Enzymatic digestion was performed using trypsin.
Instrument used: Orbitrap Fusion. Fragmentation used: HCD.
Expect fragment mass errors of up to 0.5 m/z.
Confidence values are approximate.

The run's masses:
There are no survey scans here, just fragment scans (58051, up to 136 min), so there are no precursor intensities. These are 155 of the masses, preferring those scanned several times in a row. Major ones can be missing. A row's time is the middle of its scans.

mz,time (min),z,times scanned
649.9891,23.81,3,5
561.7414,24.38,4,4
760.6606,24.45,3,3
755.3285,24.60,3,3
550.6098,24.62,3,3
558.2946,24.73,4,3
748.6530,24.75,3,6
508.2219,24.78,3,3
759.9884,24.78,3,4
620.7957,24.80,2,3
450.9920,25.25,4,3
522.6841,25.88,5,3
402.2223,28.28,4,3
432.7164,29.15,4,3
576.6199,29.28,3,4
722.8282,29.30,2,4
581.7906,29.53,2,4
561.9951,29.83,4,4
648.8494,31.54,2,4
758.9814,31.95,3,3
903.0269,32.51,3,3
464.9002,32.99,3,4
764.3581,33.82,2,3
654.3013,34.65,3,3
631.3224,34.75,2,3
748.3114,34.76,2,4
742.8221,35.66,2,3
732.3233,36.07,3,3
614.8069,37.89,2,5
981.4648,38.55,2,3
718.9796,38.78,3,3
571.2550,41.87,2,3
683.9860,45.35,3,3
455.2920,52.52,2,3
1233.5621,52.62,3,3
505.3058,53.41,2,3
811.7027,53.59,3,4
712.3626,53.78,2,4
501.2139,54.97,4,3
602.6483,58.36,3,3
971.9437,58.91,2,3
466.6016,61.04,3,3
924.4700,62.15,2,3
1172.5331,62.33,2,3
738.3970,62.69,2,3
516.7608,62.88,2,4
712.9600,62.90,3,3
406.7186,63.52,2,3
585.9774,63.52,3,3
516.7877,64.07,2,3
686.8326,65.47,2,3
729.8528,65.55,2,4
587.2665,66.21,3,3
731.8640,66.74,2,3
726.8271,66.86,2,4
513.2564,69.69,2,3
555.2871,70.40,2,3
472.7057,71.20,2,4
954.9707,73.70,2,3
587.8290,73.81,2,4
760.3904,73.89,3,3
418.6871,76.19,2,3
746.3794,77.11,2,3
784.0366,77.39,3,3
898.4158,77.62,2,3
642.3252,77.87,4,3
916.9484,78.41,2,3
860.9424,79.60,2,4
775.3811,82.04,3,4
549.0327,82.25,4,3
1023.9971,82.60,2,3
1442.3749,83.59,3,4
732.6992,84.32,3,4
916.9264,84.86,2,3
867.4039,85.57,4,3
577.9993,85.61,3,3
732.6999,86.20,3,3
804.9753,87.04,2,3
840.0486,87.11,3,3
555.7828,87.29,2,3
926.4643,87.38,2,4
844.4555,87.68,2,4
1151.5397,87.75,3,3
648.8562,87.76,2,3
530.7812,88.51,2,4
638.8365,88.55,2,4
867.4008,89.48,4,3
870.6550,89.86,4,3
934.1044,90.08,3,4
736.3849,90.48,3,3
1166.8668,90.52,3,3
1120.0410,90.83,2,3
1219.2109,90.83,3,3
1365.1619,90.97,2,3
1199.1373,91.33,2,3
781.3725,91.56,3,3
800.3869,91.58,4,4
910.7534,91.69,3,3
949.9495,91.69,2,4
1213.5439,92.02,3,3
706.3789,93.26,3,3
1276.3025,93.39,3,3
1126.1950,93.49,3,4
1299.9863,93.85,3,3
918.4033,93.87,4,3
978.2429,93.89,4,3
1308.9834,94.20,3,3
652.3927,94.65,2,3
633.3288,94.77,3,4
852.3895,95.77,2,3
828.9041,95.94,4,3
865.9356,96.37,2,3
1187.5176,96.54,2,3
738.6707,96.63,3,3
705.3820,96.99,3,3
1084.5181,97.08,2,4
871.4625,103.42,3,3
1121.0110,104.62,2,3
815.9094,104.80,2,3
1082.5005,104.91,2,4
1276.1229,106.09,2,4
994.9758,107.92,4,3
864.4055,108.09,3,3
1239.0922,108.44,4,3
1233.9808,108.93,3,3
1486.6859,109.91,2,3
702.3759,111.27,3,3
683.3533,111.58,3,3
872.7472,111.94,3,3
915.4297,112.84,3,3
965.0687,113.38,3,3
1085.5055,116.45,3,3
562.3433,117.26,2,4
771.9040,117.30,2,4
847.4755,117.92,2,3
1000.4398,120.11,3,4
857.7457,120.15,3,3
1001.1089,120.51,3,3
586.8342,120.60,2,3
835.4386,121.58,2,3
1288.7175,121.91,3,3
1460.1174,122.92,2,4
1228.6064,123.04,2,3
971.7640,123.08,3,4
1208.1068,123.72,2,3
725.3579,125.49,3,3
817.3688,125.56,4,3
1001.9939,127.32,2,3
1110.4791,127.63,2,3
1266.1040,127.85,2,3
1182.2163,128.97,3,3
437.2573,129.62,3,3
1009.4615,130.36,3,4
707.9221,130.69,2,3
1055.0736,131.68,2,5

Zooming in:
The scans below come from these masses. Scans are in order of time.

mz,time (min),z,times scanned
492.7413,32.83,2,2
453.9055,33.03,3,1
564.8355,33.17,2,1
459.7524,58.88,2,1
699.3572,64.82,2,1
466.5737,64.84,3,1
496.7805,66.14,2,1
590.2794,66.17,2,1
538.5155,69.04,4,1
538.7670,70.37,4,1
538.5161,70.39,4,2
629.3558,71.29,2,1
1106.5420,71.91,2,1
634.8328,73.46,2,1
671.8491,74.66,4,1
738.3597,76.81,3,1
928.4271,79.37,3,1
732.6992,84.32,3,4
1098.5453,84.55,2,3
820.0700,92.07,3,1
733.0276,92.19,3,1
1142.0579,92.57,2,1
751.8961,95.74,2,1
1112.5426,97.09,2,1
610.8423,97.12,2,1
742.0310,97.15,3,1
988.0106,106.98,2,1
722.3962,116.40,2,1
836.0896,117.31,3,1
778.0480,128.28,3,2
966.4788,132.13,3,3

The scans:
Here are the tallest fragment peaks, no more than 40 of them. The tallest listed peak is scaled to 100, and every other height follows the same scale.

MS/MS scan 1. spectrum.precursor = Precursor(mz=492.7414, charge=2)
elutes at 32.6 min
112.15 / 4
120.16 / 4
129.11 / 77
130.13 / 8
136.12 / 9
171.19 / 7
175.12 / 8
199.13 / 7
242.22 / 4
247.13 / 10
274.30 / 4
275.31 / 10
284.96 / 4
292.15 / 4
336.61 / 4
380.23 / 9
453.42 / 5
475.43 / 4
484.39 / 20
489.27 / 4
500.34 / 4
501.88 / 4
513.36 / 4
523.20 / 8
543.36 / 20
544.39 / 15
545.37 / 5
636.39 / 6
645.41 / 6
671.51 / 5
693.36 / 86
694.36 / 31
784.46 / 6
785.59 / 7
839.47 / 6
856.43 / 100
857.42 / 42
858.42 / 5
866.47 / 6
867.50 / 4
Proposed sequence: KYGLNMCR
Match confidence: strong
Annotation: 136.12 (imm(Y)); 175.12 (y1); 274.30 (b2-H2O); 275.31 (b2-NH3); 292.15 (b2); 523.20 (y4); 636.39 (y5); 693.36 (y6); 694.36 (y6+i); 839.47 (y7-NH3); 856.43 (y7); 857.42 (y7+i)

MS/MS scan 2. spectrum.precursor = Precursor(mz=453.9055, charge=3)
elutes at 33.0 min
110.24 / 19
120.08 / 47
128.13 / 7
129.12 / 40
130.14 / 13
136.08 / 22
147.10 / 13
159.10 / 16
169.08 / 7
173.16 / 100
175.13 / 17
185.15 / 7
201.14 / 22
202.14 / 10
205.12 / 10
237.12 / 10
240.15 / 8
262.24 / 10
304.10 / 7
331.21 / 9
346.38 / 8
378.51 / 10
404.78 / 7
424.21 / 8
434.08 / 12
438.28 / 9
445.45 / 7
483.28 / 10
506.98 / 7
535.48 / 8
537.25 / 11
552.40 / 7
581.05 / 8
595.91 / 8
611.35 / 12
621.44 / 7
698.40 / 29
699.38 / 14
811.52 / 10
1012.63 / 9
Proposed sequence: TVFGGSLSGAHAQK
Match confidence: very strong
Annotation: 110.24 (imm(H)); 120.08 (imm(F)); 129.12 (y1-H2O); 147.10 (y1); 173.16 (a2); 201.14 (b2); 346.38 (y3); 483.28 (y4); 506.98 (y11(2+)); 537.25 (y5-NH3); 611.35 (y6); 698.40 (y7); 699.38 (y7+i); 811.52 (y8); 1012.63 (y11)

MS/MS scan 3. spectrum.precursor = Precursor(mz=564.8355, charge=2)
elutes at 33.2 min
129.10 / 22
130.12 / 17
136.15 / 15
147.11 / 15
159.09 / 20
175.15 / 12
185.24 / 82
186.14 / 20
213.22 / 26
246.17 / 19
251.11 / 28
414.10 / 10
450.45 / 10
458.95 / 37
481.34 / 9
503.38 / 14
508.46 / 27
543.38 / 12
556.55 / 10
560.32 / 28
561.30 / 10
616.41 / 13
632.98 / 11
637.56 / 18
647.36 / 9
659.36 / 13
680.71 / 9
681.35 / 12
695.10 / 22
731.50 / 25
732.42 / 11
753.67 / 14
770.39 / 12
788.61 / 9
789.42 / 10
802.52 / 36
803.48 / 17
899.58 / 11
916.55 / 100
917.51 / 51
Proposed sequence: LVNADIEKVK
Match confidence: moderate
Could also be: LVNADLEKVK - very weak
Mass alone cannot separate the I and L versions.
Annotation, assuming the first: 129.10 (y1-H2O); 147.11 (y1); 185.24 (a2); 213.22 (b2); 246.17 (y2); 458.95 (y8(2+)); 503.38 (y4); 508.46 (y9(2+)); 616.41 (y5); 731.50 (y6); 732.42 (y6+i); 802.52 (y7); 803.48 (y7+i); 916.55 (y8); 917.51 (y8+i)

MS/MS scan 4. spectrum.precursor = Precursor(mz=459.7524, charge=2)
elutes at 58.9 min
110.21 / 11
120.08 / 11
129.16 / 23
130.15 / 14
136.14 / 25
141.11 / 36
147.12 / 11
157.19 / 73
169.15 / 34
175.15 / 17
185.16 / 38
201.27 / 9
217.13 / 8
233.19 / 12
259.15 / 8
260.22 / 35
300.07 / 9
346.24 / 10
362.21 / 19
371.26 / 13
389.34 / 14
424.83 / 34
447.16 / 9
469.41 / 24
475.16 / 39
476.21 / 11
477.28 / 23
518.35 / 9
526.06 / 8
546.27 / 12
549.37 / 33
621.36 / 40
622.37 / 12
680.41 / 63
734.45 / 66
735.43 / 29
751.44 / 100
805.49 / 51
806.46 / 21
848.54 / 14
Proposed sequence: LALCEEIK
Match confidence: strong
Annotation: 129.16 (y1-H2O); 147.12 (y1); 157.19 (a2); 185.16 (b2); 260.22 (y2); 371.26 (y3-H2O); 389.34 (y3); 518.35 (y4); 621.36 (y5); 622.37 (y5+i); 734.45 (y6); 735.43 (y6+i); 805.49 (y7); 806.46 (y7+i)

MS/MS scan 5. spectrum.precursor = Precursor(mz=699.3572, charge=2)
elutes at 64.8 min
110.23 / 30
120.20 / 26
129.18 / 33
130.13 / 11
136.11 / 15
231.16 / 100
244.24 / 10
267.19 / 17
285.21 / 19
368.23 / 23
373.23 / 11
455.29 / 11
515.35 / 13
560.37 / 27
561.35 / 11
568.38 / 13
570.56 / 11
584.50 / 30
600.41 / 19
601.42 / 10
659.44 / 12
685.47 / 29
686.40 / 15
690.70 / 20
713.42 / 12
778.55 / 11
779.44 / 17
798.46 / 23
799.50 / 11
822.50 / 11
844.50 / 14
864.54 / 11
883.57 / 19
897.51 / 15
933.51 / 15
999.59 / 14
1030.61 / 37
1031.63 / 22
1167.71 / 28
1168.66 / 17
Proposed sequence: KDEQVIGIFHPD
Match confidence: very strong
Annotation: 110.23 (imm(H)); 120.20 (imm(F)); 231.16 (y2); 244.24 (b2); 368.23 (y3); 373.23 (b3); 515.35 (y4); 584.50 (b10(2+)); 600.41 (b5); 685.47 (y6); 686.40 (y6+i); 690.70 (parent-H2O(2+)); 713.42 (b6); 798.46 (y7); 799.50 (y7+i); 883.57 (b8); 897.51 (y8); 1030.61 (b9); 1031.63 (b9+i); 1167.71 (b10); 1168.66 (b10+i)

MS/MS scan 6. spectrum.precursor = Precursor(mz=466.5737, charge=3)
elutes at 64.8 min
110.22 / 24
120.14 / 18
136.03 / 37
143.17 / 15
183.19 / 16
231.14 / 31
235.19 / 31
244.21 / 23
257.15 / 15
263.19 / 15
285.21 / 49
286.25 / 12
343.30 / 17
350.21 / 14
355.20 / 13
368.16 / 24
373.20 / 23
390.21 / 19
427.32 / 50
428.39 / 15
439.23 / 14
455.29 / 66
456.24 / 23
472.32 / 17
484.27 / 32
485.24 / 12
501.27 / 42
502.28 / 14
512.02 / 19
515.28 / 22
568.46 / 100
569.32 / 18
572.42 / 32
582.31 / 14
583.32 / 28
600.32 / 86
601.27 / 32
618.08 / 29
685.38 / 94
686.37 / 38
The same neutral mass as scan 5, at another charge and at about the same time. The peaks in common include scan 5's b2, b3, b5, y2, y3, y4 and y6.
Proposed sequence: KDEQVIGIFHPD
Match confidence: very strong
Annotation: 110.22 (imm(H)); 120.14 (imm(F)); 231.14 (y2); 244.21 (b2); 343.30 (y6(2+)); 350.21 (y3-H2O); 355.20 (b3-H2O); 368.16 (y3); 373.20 (b3); 484.27 (b4-NH3); 485.24 (b4-NH3+i); 501.27 (b4); 502.28 (b4+i); 515.28 (y4); 582.31 (b5-H2O); 583.32 (b5-NH3); 600.32 (b5); 601.27 (b5+i); 685.38 (y6); 686.37 (y6+i)

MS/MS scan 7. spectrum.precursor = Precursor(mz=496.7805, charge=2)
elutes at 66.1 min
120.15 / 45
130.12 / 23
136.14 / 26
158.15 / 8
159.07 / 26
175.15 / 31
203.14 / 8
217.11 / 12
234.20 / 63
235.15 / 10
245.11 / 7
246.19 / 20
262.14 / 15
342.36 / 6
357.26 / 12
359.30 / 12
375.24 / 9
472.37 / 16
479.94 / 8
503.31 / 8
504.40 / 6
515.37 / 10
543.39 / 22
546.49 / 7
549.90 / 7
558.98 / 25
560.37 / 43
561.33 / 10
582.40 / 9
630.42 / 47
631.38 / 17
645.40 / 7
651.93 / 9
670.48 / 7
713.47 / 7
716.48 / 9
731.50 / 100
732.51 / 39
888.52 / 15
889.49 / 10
Proposed sequence: NFTSALLAR
Match confidence: very strong
Annotation: 120.15 (imm(F)); 158.15 (y1-NH3); 175.15 (y1); 234.20 (a2); 245.11 (b2-NH3); 246.19 (y2); 262.14 (b2); 342.36 (y3-NH3); 357.26 (y7-H2O(2+)); 359.30 (y3); 472.37 (y4); 503.31 (b5-H2O); 543.39 (y5); 630.42 (y6); 631.38 (y6+i); 713.47 (y7-H2O); 731.50 (y7); 732.51 (y7+i)

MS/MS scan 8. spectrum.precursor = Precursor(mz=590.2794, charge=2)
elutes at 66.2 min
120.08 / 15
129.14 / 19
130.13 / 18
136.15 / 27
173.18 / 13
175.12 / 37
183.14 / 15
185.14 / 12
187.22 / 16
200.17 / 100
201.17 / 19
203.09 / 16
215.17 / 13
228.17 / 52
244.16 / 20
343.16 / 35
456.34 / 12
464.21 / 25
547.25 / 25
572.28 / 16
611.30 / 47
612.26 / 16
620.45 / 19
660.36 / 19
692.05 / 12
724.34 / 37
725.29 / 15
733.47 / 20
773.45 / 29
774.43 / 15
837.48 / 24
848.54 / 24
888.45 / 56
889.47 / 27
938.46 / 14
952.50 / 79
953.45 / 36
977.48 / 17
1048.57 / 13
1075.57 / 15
Proposed sequence: NLDLIM[+15.9949]GCER
Match confidence: strong
Annotation: 175.12 (y1); 200.17 (a2); 228.17 (b2); 343.16 (b3); 456.34 (b4); 464.21 (y4); 611.30 (y5); 612.26 (y5+i); 724.34 (y6); 725.29 (y6+i); 773.45 (b7); 774.43 (b7+i); 837.48 (y7); 952.50 (y8); 953.45 (y8+i); 977.48 (a9); 1048.57 (y9-NH3)

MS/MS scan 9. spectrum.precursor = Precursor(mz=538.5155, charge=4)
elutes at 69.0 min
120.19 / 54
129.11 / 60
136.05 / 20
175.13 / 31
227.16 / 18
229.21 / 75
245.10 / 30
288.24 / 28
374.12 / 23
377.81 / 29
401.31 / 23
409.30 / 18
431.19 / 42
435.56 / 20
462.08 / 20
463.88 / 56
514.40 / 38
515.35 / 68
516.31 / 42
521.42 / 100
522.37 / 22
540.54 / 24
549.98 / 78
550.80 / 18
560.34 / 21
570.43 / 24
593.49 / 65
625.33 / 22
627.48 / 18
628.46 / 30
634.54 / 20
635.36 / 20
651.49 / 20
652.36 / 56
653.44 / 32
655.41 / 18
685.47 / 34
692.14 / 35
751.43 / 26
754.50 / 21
Proposed sequence: WGHSAIVNTSGN[+0.9840]GDCHIILR
Match confidence: strong
Annotation: 175.13 (y1); 288.24 (y2); 377.81 (y6(2+)); 401.31 (y3); 435.56 (y7(2+)); 463.88 (y8(2+)); 514.40 (y4); 521.42 (y9(2+)); 549.98 (y10(2+)); 593.49 (y11(2+)); 651.49 (y5); 652.36 (b6); 653.44 (b6+i); 751.43 (b7); 754.50 (y6)

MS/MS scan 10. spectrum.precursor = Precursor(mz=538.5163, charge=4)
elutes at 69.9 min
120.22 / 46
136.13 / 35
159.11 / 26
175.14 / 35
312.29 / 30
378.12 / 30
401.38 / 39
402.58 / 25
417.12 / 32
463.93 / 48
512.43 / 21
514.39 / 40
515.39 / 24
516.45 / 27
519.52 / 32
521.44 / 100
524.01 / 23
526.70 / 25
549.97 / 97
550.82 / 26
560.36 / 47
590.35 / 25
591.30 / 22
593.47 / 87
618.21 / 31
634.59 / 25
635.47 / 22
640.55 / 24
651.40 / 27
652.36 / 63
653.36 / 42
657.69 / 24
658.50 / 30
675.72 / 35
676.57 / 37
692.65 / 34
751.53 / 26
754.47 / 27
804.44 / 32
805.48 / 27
Proposed sequence: WGHSAIVNTSGN[+0.9840]GDCHIILR
Match confidence: weak
Annotation: 159.11 (imm(W)); 175.14 (y1); 401.38 (y3); 463.93 (y8(2+)); 514.39 (y4); 521.44 (y9(2+)); 549.97 (y10(2+)); 593.47 (y11(2+)); 651.40 (y5); 652.36 (b6); 754.47 (y6)

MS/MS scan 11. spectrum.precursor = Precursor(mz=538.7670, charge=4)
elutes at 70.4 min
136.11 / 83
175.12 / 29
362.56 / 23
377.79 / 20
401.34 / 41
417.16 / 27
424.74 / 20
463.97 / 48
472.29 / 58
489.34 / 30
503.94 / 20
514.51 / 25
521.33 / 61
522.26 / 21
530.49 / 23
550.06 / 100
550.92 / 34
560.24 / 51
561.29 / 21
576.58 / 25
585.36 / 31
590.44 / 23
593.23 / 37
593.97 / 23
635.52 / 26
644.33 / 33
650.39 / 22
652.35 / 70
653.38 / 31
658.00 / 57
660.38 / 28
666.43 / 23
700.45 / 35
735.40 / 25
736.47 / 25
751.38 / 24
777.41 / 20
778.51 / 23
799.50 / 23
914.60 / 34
Proposed sequence: WGHSAIVNTSGN[+0.9840]GDCHIILR as its M+1 isotope
Match confidence: strong
Annotation: 175.12 (y1); 377.79 (y6(2+)); 401.34 (y3); 463.97 (y8(2+)); 514.51 (y4); 521.33 (y9(2+) or b5-H2O); 550.06 (y10(2+)); 593.23 (y11(2+)); 652.35 (b6); 653.38 (b6+i); 736.47 (y6-H2O); 751.38 (b7)

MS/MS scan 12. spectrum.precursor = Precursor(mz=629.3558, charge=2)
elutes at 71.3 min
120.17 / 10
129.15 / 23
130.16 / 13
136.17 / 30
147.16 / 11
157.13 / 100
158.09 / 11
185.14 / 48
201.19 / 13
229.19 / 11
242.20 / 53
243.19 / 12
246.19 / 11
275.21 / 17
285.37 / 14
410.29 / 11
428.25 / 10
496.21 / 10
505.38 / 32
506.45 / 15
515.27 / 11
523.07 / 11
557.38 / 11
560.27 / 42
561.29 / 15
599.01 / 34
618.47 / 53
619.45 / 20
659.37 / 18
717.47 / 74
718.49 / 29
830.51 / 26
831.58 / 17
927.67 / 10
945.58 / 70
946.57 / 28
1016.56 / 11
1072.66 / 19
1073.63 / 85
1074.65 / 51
Proposed sequence: ALGAN(+0.98)LVLTEGAK
Match confidence: very strong
Annotation: 129.15 (y1-H2O); 147.16 (y1); 157.13 (a2); 185.14 (b2); 201.19 (y2-NH3); 242.20 (b3); 275.21 (y3); 410.29 (b5-H2O); 428.25 (b5); 505.38 (y5); 618.47 (y6); 619.45 (y6+i); 717.47 (y7); 718.49 (y7+i); 830.51 (y8); 831.58 (y8+i); 945.58 (y9); 946.57 (y9+i); 1016.56 (y10); 1073.63 (y11); 1074.65 (y11+i)

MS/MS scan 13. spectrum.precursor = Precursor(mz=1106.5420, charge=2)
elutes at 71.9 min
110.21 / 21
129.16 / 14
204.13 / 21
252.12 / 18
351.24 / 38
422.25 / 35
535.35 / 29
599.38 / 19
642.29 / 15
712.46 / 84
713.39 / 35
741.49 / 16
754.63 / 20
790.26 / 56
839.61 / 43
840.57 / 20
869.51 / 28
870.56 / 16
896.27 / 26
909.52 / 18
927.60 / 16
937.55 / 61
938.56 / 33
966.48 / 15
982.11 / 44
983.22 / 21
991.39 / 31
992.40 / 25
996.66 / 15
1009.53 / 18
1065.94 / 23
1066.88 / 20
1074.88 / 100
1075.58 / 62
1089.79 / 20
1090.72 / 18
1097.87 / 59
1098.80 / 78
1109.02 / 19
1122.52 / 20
Proposed sequence: HNNQGESELIVGNLTLNM(+15.99)GR
Match confidence: strong
Annotation: 252.12 (b2); 896.27 (b8); 991.39 (y9); 1009.53 (b9); 1097.87 (parent-H2O(2+)); 1122.52 (b10)

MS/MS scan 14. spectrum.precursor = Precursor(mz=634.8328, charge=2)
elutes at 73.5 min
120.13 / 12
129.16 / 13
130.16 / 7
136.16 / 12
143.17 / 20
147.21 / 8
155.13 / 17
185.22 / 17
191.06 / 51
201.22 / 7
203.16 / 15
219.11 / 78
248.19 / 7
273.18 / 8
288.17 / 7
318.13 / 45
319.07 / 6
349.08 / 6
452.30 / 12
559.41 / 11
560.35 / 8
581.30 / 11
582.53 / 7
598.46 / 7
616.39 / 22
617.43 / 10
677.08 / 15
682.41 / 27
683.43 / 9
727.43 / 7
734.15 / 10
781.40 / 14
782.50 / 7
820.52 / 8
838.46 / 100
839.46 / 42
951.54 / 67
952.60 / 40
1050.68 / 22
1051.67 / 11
Proposed sequence: no confident match

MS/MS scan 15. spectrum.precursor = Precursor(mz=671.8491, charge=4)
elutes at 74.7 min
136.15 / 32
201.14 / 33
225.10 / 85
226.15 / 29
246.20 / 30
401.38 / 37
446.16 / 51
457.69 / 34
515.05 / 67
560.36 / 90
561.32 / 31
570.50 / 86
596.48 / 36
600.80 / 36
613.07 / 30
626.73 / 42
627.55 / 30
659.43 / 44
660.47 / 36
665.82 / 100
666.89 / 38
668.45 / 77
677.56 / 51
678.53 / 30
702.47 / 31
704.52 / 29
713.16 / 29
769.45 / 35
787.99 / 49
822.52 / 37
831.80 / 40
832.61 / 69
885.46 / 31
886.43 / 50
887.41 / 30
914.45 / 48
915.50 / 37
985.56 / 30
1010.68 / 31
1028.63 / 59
Proposed sequence: SHPVDHQLPAGITAECPTQTEIVLK
Match confidence: strong
Annotation: 225.10 (b2); 401.38 (b7(2+)); 457.69 (b8(2+)); 515.05 (y9(2+)); 570.50 (b11(2+)); 613.07 (b18-H2O(3+)); 626.73 (b12(2+)); 677.56 (b13(2+)); 702.47 (y6); 713.16 (b14(2+)); 914.45 (b8); 1028.63 (y9)

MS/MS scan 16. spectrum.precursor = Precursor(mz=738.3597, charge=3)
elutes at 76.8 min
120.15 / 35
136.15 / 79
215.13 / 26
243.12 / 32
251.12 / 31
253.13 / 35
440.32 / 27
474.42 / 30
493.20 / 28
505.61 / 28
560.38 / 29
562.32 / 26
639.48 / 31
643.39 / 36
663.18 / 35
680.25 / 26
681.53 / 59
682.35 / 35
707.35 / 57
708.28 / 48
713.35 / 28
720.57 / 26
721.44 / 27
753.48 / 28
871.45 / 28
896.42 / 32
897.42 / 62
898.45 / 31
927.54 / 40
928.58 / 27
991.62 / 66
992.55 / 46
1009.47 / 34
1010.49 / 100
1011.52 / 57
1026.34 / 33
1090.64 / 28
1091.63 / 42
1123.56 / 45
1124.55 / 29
Proposed sequence: HN(+0.98)NQGESELIVGNLTLNM(+15.99)GR
Match confidence: moderate
Annotation: 215.13 (y2-NH3); 253.13 (b2); 440.32 (b8-H2O(2+)); 493.20 (y4); 505.61 (b9(2+)); 562.32 (b10(2+)); 707.35 (y6); 897.42 (b8); 898.45 (b8+i); 991.62 (y9 or b18(2+)); 1010.49 (b9); 1011.52 (b9+i); 1090.64 (y10); 1123.56 (b10); 1124.55 (b10+i)

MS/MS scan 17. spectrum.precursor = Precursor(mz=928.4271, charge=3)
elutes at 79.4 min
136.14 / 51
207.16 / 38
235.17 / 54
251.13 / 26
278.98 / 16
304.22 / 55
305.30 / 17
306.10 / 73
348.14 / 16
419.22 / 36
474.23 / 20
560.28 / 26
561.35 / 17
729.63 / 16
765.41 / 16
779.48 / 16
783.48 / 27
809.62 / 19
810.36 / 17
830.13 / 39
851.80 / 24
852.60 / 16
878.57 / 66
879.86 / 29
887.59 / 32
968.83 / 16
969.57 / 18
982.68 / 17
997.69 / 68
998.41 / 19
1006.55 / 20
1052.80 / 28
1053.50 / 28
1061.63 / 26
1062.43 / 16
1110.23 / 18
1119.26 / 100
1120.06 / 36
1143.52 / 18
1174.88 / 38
Proposed sequence: AYALQDQGYDTVEAN(+0.98)HQLGFAADER
Match confidence: strong
Annotation: 136.14 (imm(Y)); 207.16 (a2); 235.17 (b2); 304.22 (y2); 306.10 (b3); 419.22 (y3); 561.35 (y5); 765.41 (y7); 779.48 (y14(2+)); 830.13 (y15(2+)); 878.57 (y8); 887.59 (y16(2+)); 968.83 (y17(2+)); 997.69 (y18(2+)); 1006.55 (y9); 1061.63 (y19(2+)); 1110.23 (y20-H2O(2+)); 1119.26 (y20(2+)); 1143.52 (y10)

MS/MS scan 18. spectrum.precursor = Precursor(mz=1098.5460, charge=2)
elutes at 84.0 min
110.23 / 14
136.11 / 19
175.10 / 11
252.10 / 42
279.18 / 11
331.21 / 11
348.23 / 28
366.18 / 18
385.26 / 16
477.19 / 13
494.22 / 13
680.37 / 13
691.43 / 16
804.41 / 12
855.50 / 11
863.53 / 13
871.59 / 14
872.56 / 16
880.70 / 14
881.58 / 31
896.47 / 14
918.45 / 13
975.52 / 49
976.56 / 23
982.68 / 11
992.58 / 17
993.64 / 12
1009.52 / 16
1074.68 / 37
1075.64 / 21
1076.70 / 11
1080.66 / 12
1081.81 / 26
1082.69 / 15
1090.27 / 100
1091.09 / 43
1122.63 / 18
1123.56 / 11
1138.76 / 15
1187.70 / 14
Against scan 13, the neutral mass is about 15.99 Da lighter. Recurring here: that scan's b2, b8, b9 and b10. Moved by the same mass: scan 13's y9 to 975.52.
Proposed sequence: HNNQGESELIVGNLTLNMGR
Match confidence: very strong
Annotation: 175.10 (y1); 252.10 (b2); 348.23 (b3-H2O); 366.18 (b3); 477.19 (y4 or b4-NH3); 494.22 (b4); 680.37 (b6); 691.43 (y6); 804.41 (y7); 896.47 (b8); 918.45 (y8); 975.52 (y9); 976.56 (y9+i); 992.58 (b9-NH3); 993.64 (b9-NH3+i); 1009.52 (b9); 1074.68 (y10); 1075.64 (y10+i); 1122.63 (b10); 1123.56 (b10+i); 1187.70 (y11)

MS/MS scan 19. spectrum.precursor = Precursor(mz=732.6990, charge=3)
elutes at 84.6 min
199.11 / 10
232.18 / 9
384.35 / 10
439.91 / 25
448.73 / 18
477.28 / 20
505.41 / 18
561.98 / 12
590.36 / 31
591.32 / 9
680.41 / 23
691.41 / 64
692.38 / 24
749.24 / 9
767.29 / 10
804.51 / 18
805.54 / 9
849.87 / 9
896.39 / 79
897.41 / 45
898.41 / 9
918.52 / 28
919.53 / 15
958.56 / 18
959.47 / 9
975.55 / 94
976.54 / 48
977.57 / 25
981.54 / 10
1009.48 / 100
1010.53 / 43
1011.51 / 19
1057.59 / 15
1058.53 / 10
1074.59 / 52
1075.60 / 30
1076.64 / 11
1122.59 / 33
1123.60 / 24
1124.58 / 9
Same neutral mass as scan 18, in a different charge state. Shared peaks include that scan's b8, b9, b10, y6, y7, y8, y9 and y10.
Proposed sequence: HNNQGESELIVGNLTLNMGR
Match confidence: very strong
Annotation: 232.18 (y2); 384.35 (b7(2+)); 448.73 (b8(2+)); 477.28 (y4); 505.41 (b9(2+)); 561.98 (b10(2+)); 590.36 (y5); 591.32 (y5+i); 680.41 (b6); 691.41 (y6); 692.38 (y6+i); 749.24 (b7-H2O); 767.29 (b7); 804.51 (y7); 805.54 (y7+i); 896.39 (b8); 897.41 (b8+i); 918.52 (y8); 919.53 (y8+i); 958.56 (y9-NH3); 959.47 (y9-NH3+i); 975.55 (y9); 976.54 (y9+i); 1009.48 (b9); 1010.53 (b9+i); 1057.59 (y10-NH3); 1058.53 (y10-NH3+i); 1074.59 (y10); 1075.60 (y10+i); 1122.59 (b10); 1123.60 (b10+i)

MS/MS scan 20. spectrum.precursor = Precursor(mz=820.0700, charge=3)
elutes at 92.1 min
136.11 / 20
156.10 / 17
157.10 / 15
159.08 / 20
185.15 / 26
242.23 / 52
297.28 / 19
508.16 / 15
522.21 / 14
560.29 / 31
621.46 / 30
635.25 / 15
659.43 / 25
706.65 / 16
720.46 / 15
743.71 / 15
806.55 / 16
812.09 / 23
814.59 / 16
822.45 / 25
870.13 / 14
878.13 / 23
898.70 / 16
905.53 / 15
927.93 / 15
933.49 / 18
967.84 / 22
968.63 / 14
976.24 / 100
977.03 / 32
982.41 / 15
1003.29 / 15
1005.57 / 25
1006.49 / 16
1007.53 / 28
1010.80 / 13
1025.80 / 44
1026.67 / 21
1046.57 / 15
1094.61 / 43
Proposed sequence: LAGM[+31.9898]CPVQTDQHVLNVVSHQLH
Match confidence: very weak
Could also be: LAGMC[+31.9898]PVQTDQHVLNVVSHQLH - very weak
The fragments leave the site open.
Annotation, assuming the first: 156.10 (y1); 185.15 (b2); 242.23 (b3); 508.16 (b5); 621.46 (y5); 720.46 (y6); 870.13 (b16(2+)); 878.13 (y15(2+)); 927.93 (y16(2+)); 933.49 (y8 or b9); 976.24 (y17(2+)); 1046.57 (y9)

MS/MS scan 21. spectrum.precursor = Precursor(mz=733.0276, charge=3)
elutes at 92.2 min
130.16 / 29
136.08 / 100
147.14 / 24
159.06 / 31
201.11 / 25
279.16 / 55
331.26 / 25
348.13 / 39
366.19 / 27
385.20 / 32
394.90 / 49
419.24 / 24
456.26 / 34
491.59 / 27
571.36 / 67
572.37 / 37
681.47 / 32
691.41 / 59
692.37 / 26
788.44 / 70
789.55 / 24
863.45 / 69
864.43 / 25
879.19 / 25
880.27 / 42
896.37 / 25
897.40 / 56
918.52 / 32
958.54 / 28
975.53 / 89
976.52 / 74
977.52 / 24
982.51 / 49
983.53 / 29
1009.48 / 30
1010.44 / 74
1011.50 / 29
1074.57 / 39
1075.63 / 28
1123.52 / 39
Proposed sequence: HNNQ(+0.98)GESELIVGNLTLNMGR
Match confidence: weak
Could also be: HN(+0.98)NQGESELIVGNLTLNMGR - very weak; HNN(+0.98)QGESELIVGNLTLNMGR - very weak
The fragments leave the site open.
Annotation, assuming the first: 348.13 (b3-H2O); 366.19 (b3); 691.41 (y6); 692.37 (y6+i); 897.40 (b8); 918.52 (y8); 958.54 (y9-NH3); 975.53 (y9); 1010.44 (b9); 1011.50 (b9+i); 1074.57 (y10); 1075.63 (y10+i); 1123.52 (b10)

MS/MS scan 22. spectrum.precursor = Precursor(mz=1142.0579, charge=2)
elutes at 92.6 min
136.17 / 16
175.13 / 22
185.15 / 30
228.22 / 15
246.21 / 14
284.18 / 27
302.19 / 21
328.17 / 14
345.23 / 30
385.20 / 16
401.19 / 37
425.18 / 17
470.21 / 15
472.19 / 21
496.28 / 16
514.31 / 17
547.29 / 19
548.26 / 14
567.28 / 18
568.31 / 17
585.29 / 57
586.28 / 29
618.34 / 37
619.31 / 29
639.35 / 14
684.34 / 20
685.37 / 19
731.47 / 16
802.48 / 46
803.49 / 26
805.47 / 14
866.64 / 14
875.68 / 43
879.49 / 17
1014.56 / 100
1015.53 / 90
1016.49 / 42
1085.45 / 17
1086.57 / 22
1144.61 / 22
Proposed sequence: LAVADDVIDNN(+0.98)GAPDAIASDVAR
Match confidence: weak
Could also be: LAVADDVIDN(+0.98)NGAPDAIASDVAR - very weak
The fragments leave the site open.
Annotation, assuming the first: 175.13 (y1); 185.15 (b2); 228.22 (y2-H2O); 246.21 (y2); 284.18 (b3); 328.17 (y3-NH3); 345.23 (y3); 470.21 (b5); 547.29 (y5); 567.28 (b6-H2O); 585.29 (b6); 586.28 (b6+i); 618.34 (y6); 684.34 (b7); 731.47 (y7); 802.48 (y8); 803.49 (y8+i); 1014.56 (y10); 1085.45 (y11 or y22(2+))

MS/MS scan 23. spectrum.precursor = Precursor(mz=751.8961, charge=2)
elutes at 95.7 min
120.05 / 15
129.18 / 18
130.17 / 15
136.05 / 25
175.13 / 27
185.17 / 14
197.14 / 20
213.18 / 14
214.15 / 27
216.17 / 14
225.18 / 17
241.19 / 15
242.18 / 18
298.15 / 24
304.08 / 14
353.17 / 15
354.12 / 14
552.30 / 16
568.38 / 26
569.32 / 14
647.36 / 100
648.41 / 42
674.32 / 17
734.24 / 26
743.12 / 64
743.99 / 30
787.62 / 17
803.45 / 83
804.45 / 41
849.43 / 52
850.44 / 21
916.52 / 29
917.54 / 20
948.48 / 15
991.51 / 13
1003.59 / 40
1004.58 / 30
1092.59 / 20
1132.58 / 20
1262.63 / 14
Proposed sequence: QLEESLGVPLFDR
Match confidence: very strong
Annotation: 120.05 (imm(F)); 175.13 (y1); 214.15 (a2); 225.18 (b2-NH3); 242.18 (b2); 353.17 (b3-H2O); 647.36 (y5); 648.41 (y5+i); 743.12 (parent-H2O(2+)); 803.45 (y7); 804.45 (y7+i); 916.52 (y8); 917.54 (y8+i); 1003.59 (y9); 1004.58 (y9+i); 1132.58 (y10)

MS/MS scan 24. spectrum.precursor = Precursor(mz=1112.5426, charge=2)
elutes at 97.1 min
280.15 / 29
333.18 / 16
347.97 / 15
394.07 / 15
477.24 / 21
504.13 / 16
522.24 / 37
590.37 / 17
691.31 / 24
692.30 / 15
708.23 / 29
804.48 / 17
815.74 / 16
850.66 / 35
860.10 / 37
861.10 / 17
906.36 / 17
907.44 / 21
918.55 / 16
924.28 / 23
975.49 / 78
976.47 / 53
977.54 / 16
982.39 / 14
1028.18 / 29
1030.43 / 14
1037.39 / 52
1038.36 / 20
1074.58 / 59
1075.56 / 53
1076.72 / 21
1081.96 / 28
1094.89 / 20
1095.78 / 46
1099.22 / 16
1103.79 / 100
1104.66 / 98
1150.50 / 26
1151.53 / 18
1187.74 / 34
Compared with scan 18, this peptide measures about 27.99 Da heavier. Shared peaks include that scan's y6, y7, y8, y9, y10 and y11. Shifted by that mass: that scan's b2 to 280.15, b3 to 394.07, b4 to 522.24, b6 to 708.23, b8 to 924.28.
Proposed sequence: (+27.99)-HNNQGESELIVGNLTLNMGR
Match confidence: strong
Annotation: 280.15 (b2); 394.07 (b3); 477.24 (y4); 504.13 (b4-H2O); 522.24 (b4); 590.37 (y5); 691.31 (y6); 708.23 (b6); 804.48 (y7); 906.36 (b8-H2O); 918.55 (y8); 924.28 (b8); 975.49 (y9); 976.47 (y9+i); 1037.39 (b9); 1038.36 (b9+i); 1074.58 (y10); 1103.79 (parent-H2O(2+)); 1150.50 (b10); 1151.53 (b10+i); 1187.74 (y11)

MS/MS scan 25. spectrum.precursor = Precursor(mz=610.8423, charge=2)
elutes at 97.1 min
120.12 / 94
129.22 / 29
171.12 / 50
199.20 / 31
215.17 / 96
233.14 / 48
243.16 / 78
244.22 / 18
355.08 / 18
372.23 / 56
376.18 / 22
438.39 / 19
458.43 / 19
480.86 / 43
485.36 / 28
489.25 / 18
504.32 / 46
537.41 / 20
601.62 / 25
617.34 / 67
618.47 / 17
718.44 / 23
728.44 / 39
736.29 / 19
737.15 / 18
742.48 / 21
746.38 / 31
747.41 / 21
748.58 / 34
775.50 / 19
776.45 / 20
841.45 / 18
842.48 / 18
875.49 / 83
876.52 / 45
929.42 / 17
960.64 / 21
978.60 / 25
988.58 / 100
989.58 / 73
Proposed sequence: IEEIKDFLLT
Match confidence: very strong
Annotation: 215.17 (a2); 233.14 (y2); 243.16 (b2); 372.23 (b3); 438.39 (b7(2+)); 485.36 (b4); 718.44 (y6-H2O); 728.44 (b6); 875.49 (b7); 876.52 (b7+i); 960.64 (y8-H2O or a8); 978.60 (y8); 988.58 (b8); 989.58 (b8+i)

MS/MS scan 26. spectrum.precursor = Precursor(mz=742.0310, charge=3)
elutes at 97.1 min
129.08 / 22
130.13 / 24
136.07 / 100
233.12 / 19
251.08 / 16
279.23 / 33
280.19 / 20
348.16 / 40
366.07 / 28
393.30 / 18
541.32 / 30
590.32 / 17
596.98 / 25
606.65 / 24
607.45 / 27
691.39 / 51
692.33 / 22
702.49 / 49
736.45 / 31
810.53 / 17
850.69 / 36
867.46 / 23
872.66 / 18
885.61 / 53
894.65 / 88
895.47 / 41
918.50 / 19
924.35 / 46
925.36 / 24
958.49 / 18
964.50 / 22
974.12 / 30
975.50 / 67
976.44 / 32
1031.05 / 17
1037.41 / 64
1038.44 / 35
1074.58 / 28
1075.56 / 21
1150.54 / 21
Proposed sequence: (+27.99)-HNNQGESELIVGNLTLNMGR
Match confidence: very weak
Could also be: HNNQGES(+27.99)ELIVGNLTLNMGR - very weak
The fragments leave the site open.
Annotation, assuming the first: 366.07 (a3); 590.32 (y5); 691.39 (y6); 692.33 (y6+i); 918.50 (y8); 924.35 (b8); 925.36 (b8+i); 958.49 (y9-NH3); 975.50 (y9); 976.44 (y9+i); 1037.41 (b9); 1038.44 (b9+i); 1074.58 (y10); 1075.56 (y10+i); 1150.54 (b10)

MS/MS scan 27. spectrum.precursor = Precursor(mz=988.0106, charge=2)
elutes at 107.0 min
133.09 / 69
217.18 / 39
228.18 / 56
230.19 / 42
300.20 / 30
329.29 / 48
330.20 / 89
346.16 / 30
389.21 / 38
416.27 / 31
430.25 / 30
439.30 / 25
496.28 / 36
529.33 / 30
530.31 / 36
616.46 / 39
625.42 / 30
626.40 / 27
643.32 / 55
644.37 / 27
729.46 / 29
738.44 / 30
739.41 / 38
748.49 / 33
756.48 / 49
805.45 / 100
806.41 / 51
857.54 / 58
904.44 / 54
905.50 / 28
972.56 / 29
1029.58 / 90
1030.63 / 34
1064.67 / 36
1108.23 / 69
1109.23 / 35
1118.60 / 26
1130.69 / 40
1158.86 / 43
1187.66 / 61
Proposed sequence: ICLIDETGTGDGALSVLAAR
Match confidence: strong
Annotation: 217.18 (b2); 228.18 (y2-H2O); 300.20 (y3-NH3); 330.20 (b3); 430.25 (y4); 529.33 (y5); 530.31 (a5); 616.46 (y6); 729.46 (y7); 857.54 (y9); 972.56 (y10); 1029.58 (y11); 1030.63 (y11+i); 1118.60 (b11); 1130.69 (y12); 1187.66 (y13)

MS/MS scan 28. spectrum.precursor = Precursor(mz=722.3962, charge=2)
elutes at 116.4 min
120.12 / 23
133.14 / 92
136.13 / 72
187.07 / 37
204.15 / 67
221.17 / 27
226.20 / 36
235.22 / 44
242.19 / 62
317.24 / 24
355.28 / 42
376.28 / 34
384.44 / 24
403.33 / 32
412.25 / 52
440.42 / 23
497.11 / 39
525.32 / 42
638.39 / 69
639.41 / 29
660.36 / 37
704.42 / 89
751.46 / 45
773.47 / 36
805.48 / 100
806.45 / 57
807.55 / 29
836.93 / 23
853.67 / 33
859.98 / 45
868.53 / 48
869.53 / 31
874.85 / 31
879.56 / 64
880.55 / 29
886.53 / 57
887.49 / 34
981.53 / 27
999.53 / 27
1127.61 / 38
Proposed sequence: FTPQGEILLQLAN
Match confidence: very strong
Annotation: 133.14 (y1); 204.15 (y2); 221.17 (a2); 317.24 (y3); 660.36 (b6); 773.47 (b7); 868.53 (b8-H2O); 869.53 (b8-H2O+i); 886.53 (b8); 887.49 (b8+i); 981.53 (b9-H2O); 999.53 (b9); 1127.61 (b10)

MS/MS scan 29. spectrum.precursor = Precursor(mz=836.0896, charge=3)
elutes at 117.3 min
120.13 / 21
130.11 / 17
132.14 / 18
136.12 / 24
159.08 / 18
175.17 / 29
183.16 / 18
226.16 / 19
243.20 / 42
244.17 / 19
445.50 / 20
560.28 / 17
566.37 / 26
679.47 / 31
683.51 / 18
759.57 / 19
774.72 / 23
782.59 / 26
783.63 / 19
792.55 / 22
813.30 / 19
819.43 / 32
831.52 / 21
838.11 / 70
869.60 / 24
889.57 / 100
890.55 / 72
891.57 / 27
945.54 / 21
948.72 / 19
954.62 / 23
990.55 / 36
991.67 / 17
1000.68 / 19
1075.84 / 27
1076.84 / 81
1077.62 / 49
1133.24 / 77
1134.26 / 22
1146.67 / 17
Proposed sequence: LFDAHVVYEAQNETPLLYIDR
Match confidence: very strong
Annotation: 120.13 (imm(F)); 136.12 (imm(Y)); 175.17 (y1); 243.20 (b2-H2O); 445.50 (y7(2+)); 560.28 (y9(2+)); 566.37 (y4); 679.47 (y5); 683.51 (b6); 782.59 (b7); 792.55 (y6); 889.57 (y7); 890.55 (y7+i); 945.54 (b8); 990.55 (y8); 991.67 (y8+i)

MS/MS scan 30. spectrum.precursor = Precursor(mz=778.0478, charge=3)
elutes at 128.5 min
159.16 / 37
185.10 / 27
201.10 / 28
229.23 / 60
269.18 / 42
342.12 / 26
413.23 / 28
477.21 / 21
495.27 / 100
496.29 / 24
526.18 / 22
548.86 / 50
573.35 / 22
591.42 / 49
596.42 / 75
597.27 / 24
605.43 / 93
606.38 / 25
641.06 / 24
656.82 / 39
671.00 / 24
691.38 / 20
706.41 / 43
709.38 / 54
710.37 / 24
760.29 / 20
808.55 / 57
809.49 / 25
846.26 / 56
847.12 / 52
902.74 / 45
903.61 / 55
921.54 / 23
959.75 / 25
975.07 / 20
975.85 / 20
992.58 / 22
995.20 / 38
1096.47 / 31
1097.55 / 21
Proposed sequence: WGLEHDEDNLMALVLTPEHL
Match confidence: strong
Annotation: 159.16 (imm(W)); 269.18 (y2); 477.21 (y4-H2O); 495.27 (y4); 496.29 (y4+i); 548.86 (b9(2+)); 596.42 (y5); 597.27 (y5+i); 605.43 (b10(2+)); 671.00 (b11(2+)); 706.41 (b12(2+)); 709.38 (y6); 710.37 (y6+i); 808.55 (y7); 809.49 (y7+i); 921.54 (y8); 992.58 (y9); 1096.47 (b9); 1097.55 (b9+i)

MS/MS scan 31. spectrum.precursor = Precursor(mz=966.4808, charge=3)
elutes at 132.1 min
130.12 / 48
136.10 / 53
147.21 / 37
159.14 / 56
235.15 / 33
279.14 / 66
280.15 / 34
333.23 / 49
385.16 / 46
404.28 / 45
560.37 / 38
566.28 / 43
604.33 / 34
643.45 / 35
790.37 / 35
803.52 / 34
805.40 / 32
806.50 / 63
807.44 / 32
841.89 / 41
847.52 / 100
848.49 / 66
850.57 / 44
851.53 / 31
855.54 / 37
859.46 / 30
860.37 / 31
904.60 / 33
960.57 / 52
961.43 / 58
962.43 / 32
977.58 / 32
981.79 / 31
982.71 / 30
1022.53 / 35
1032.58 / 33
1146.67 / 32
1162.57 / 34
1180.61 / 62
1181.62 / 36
Proposed sequence: unassigned

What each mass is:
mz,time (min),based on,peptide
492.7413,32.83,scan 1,KYGLNMCR
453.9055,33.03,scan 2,TVFGGSLSGAHAQK
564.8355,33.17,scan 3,LVNADIEKVK (I or L uncertain)
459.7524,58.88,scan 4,LALCEEIK
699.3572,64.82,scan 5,KDEQVIGIFHPD
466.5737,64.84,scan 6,KDEQVIGIFHPD
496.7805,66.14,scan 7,NFTSALLAR
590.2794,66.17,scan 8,NLDLIM[+15.9949]GCER
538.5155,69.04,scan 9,WGHSAIVNTSGN[+0.9840]GDCHIILR
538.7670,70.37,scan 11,WGHSAIVNTSGN[+0.9840]GDCHIILR as its M+1 isotope
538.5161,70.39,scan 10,WGHSAIVNTSGN[+0.9840]GDCHIILR (only a guess)
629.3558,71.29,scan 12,ALGAN(+0.98)LVLTEGAK
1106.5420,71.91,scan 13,HNNQGESELIVGNLTLNM(+15.99)GR
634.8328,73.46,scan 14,unassigned
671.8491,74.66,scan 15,SHPVDHQLPAGITAECPTQTEIVLK
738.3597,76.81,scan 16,HN(+0.98)NQGESELIVGNLTLNM(+15.99)GR (uncertain)
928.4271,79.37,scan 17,AYALQDQGYDTVEAN(+0.98)HQLGFAADER
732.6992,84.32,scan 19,HNNQGESELIVGNLTLNMGR
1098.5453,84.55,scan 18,HNNQGESELIVGNLTLNMGR
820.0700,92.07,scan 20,LAGM[+31.9898]CPVQTDQHVLNVVSHQLH (only a guess)
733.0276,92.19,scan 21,HNNQ(+0.98)GESELIVGNLTLNMGR (site uncertain)
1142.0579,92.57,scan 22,LAVADDVIDNN(+0.98)GAPDAIASDVAR (site uncertain)
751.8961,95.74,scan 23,QLEESLGVPLFDR
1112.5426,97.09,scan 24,(+27.99)-HNNQGESELIVGNLTLNMGR
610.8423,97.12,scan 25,IEEIKDFLLT
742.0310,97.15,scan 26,(+27.99)-HNNQGESELIVGNLTLNMGR (only a guess)
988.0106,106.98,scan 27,ICLIDETGTGDGALSVLAAR
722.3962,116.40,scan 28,FTPQGEILLQLAN
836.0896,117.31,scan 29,LFDAHVVYEAQNETPLLYIDR
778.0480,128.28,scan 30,WGLEHDEDNLMALVLTPEHL
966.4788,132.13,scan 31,unassigned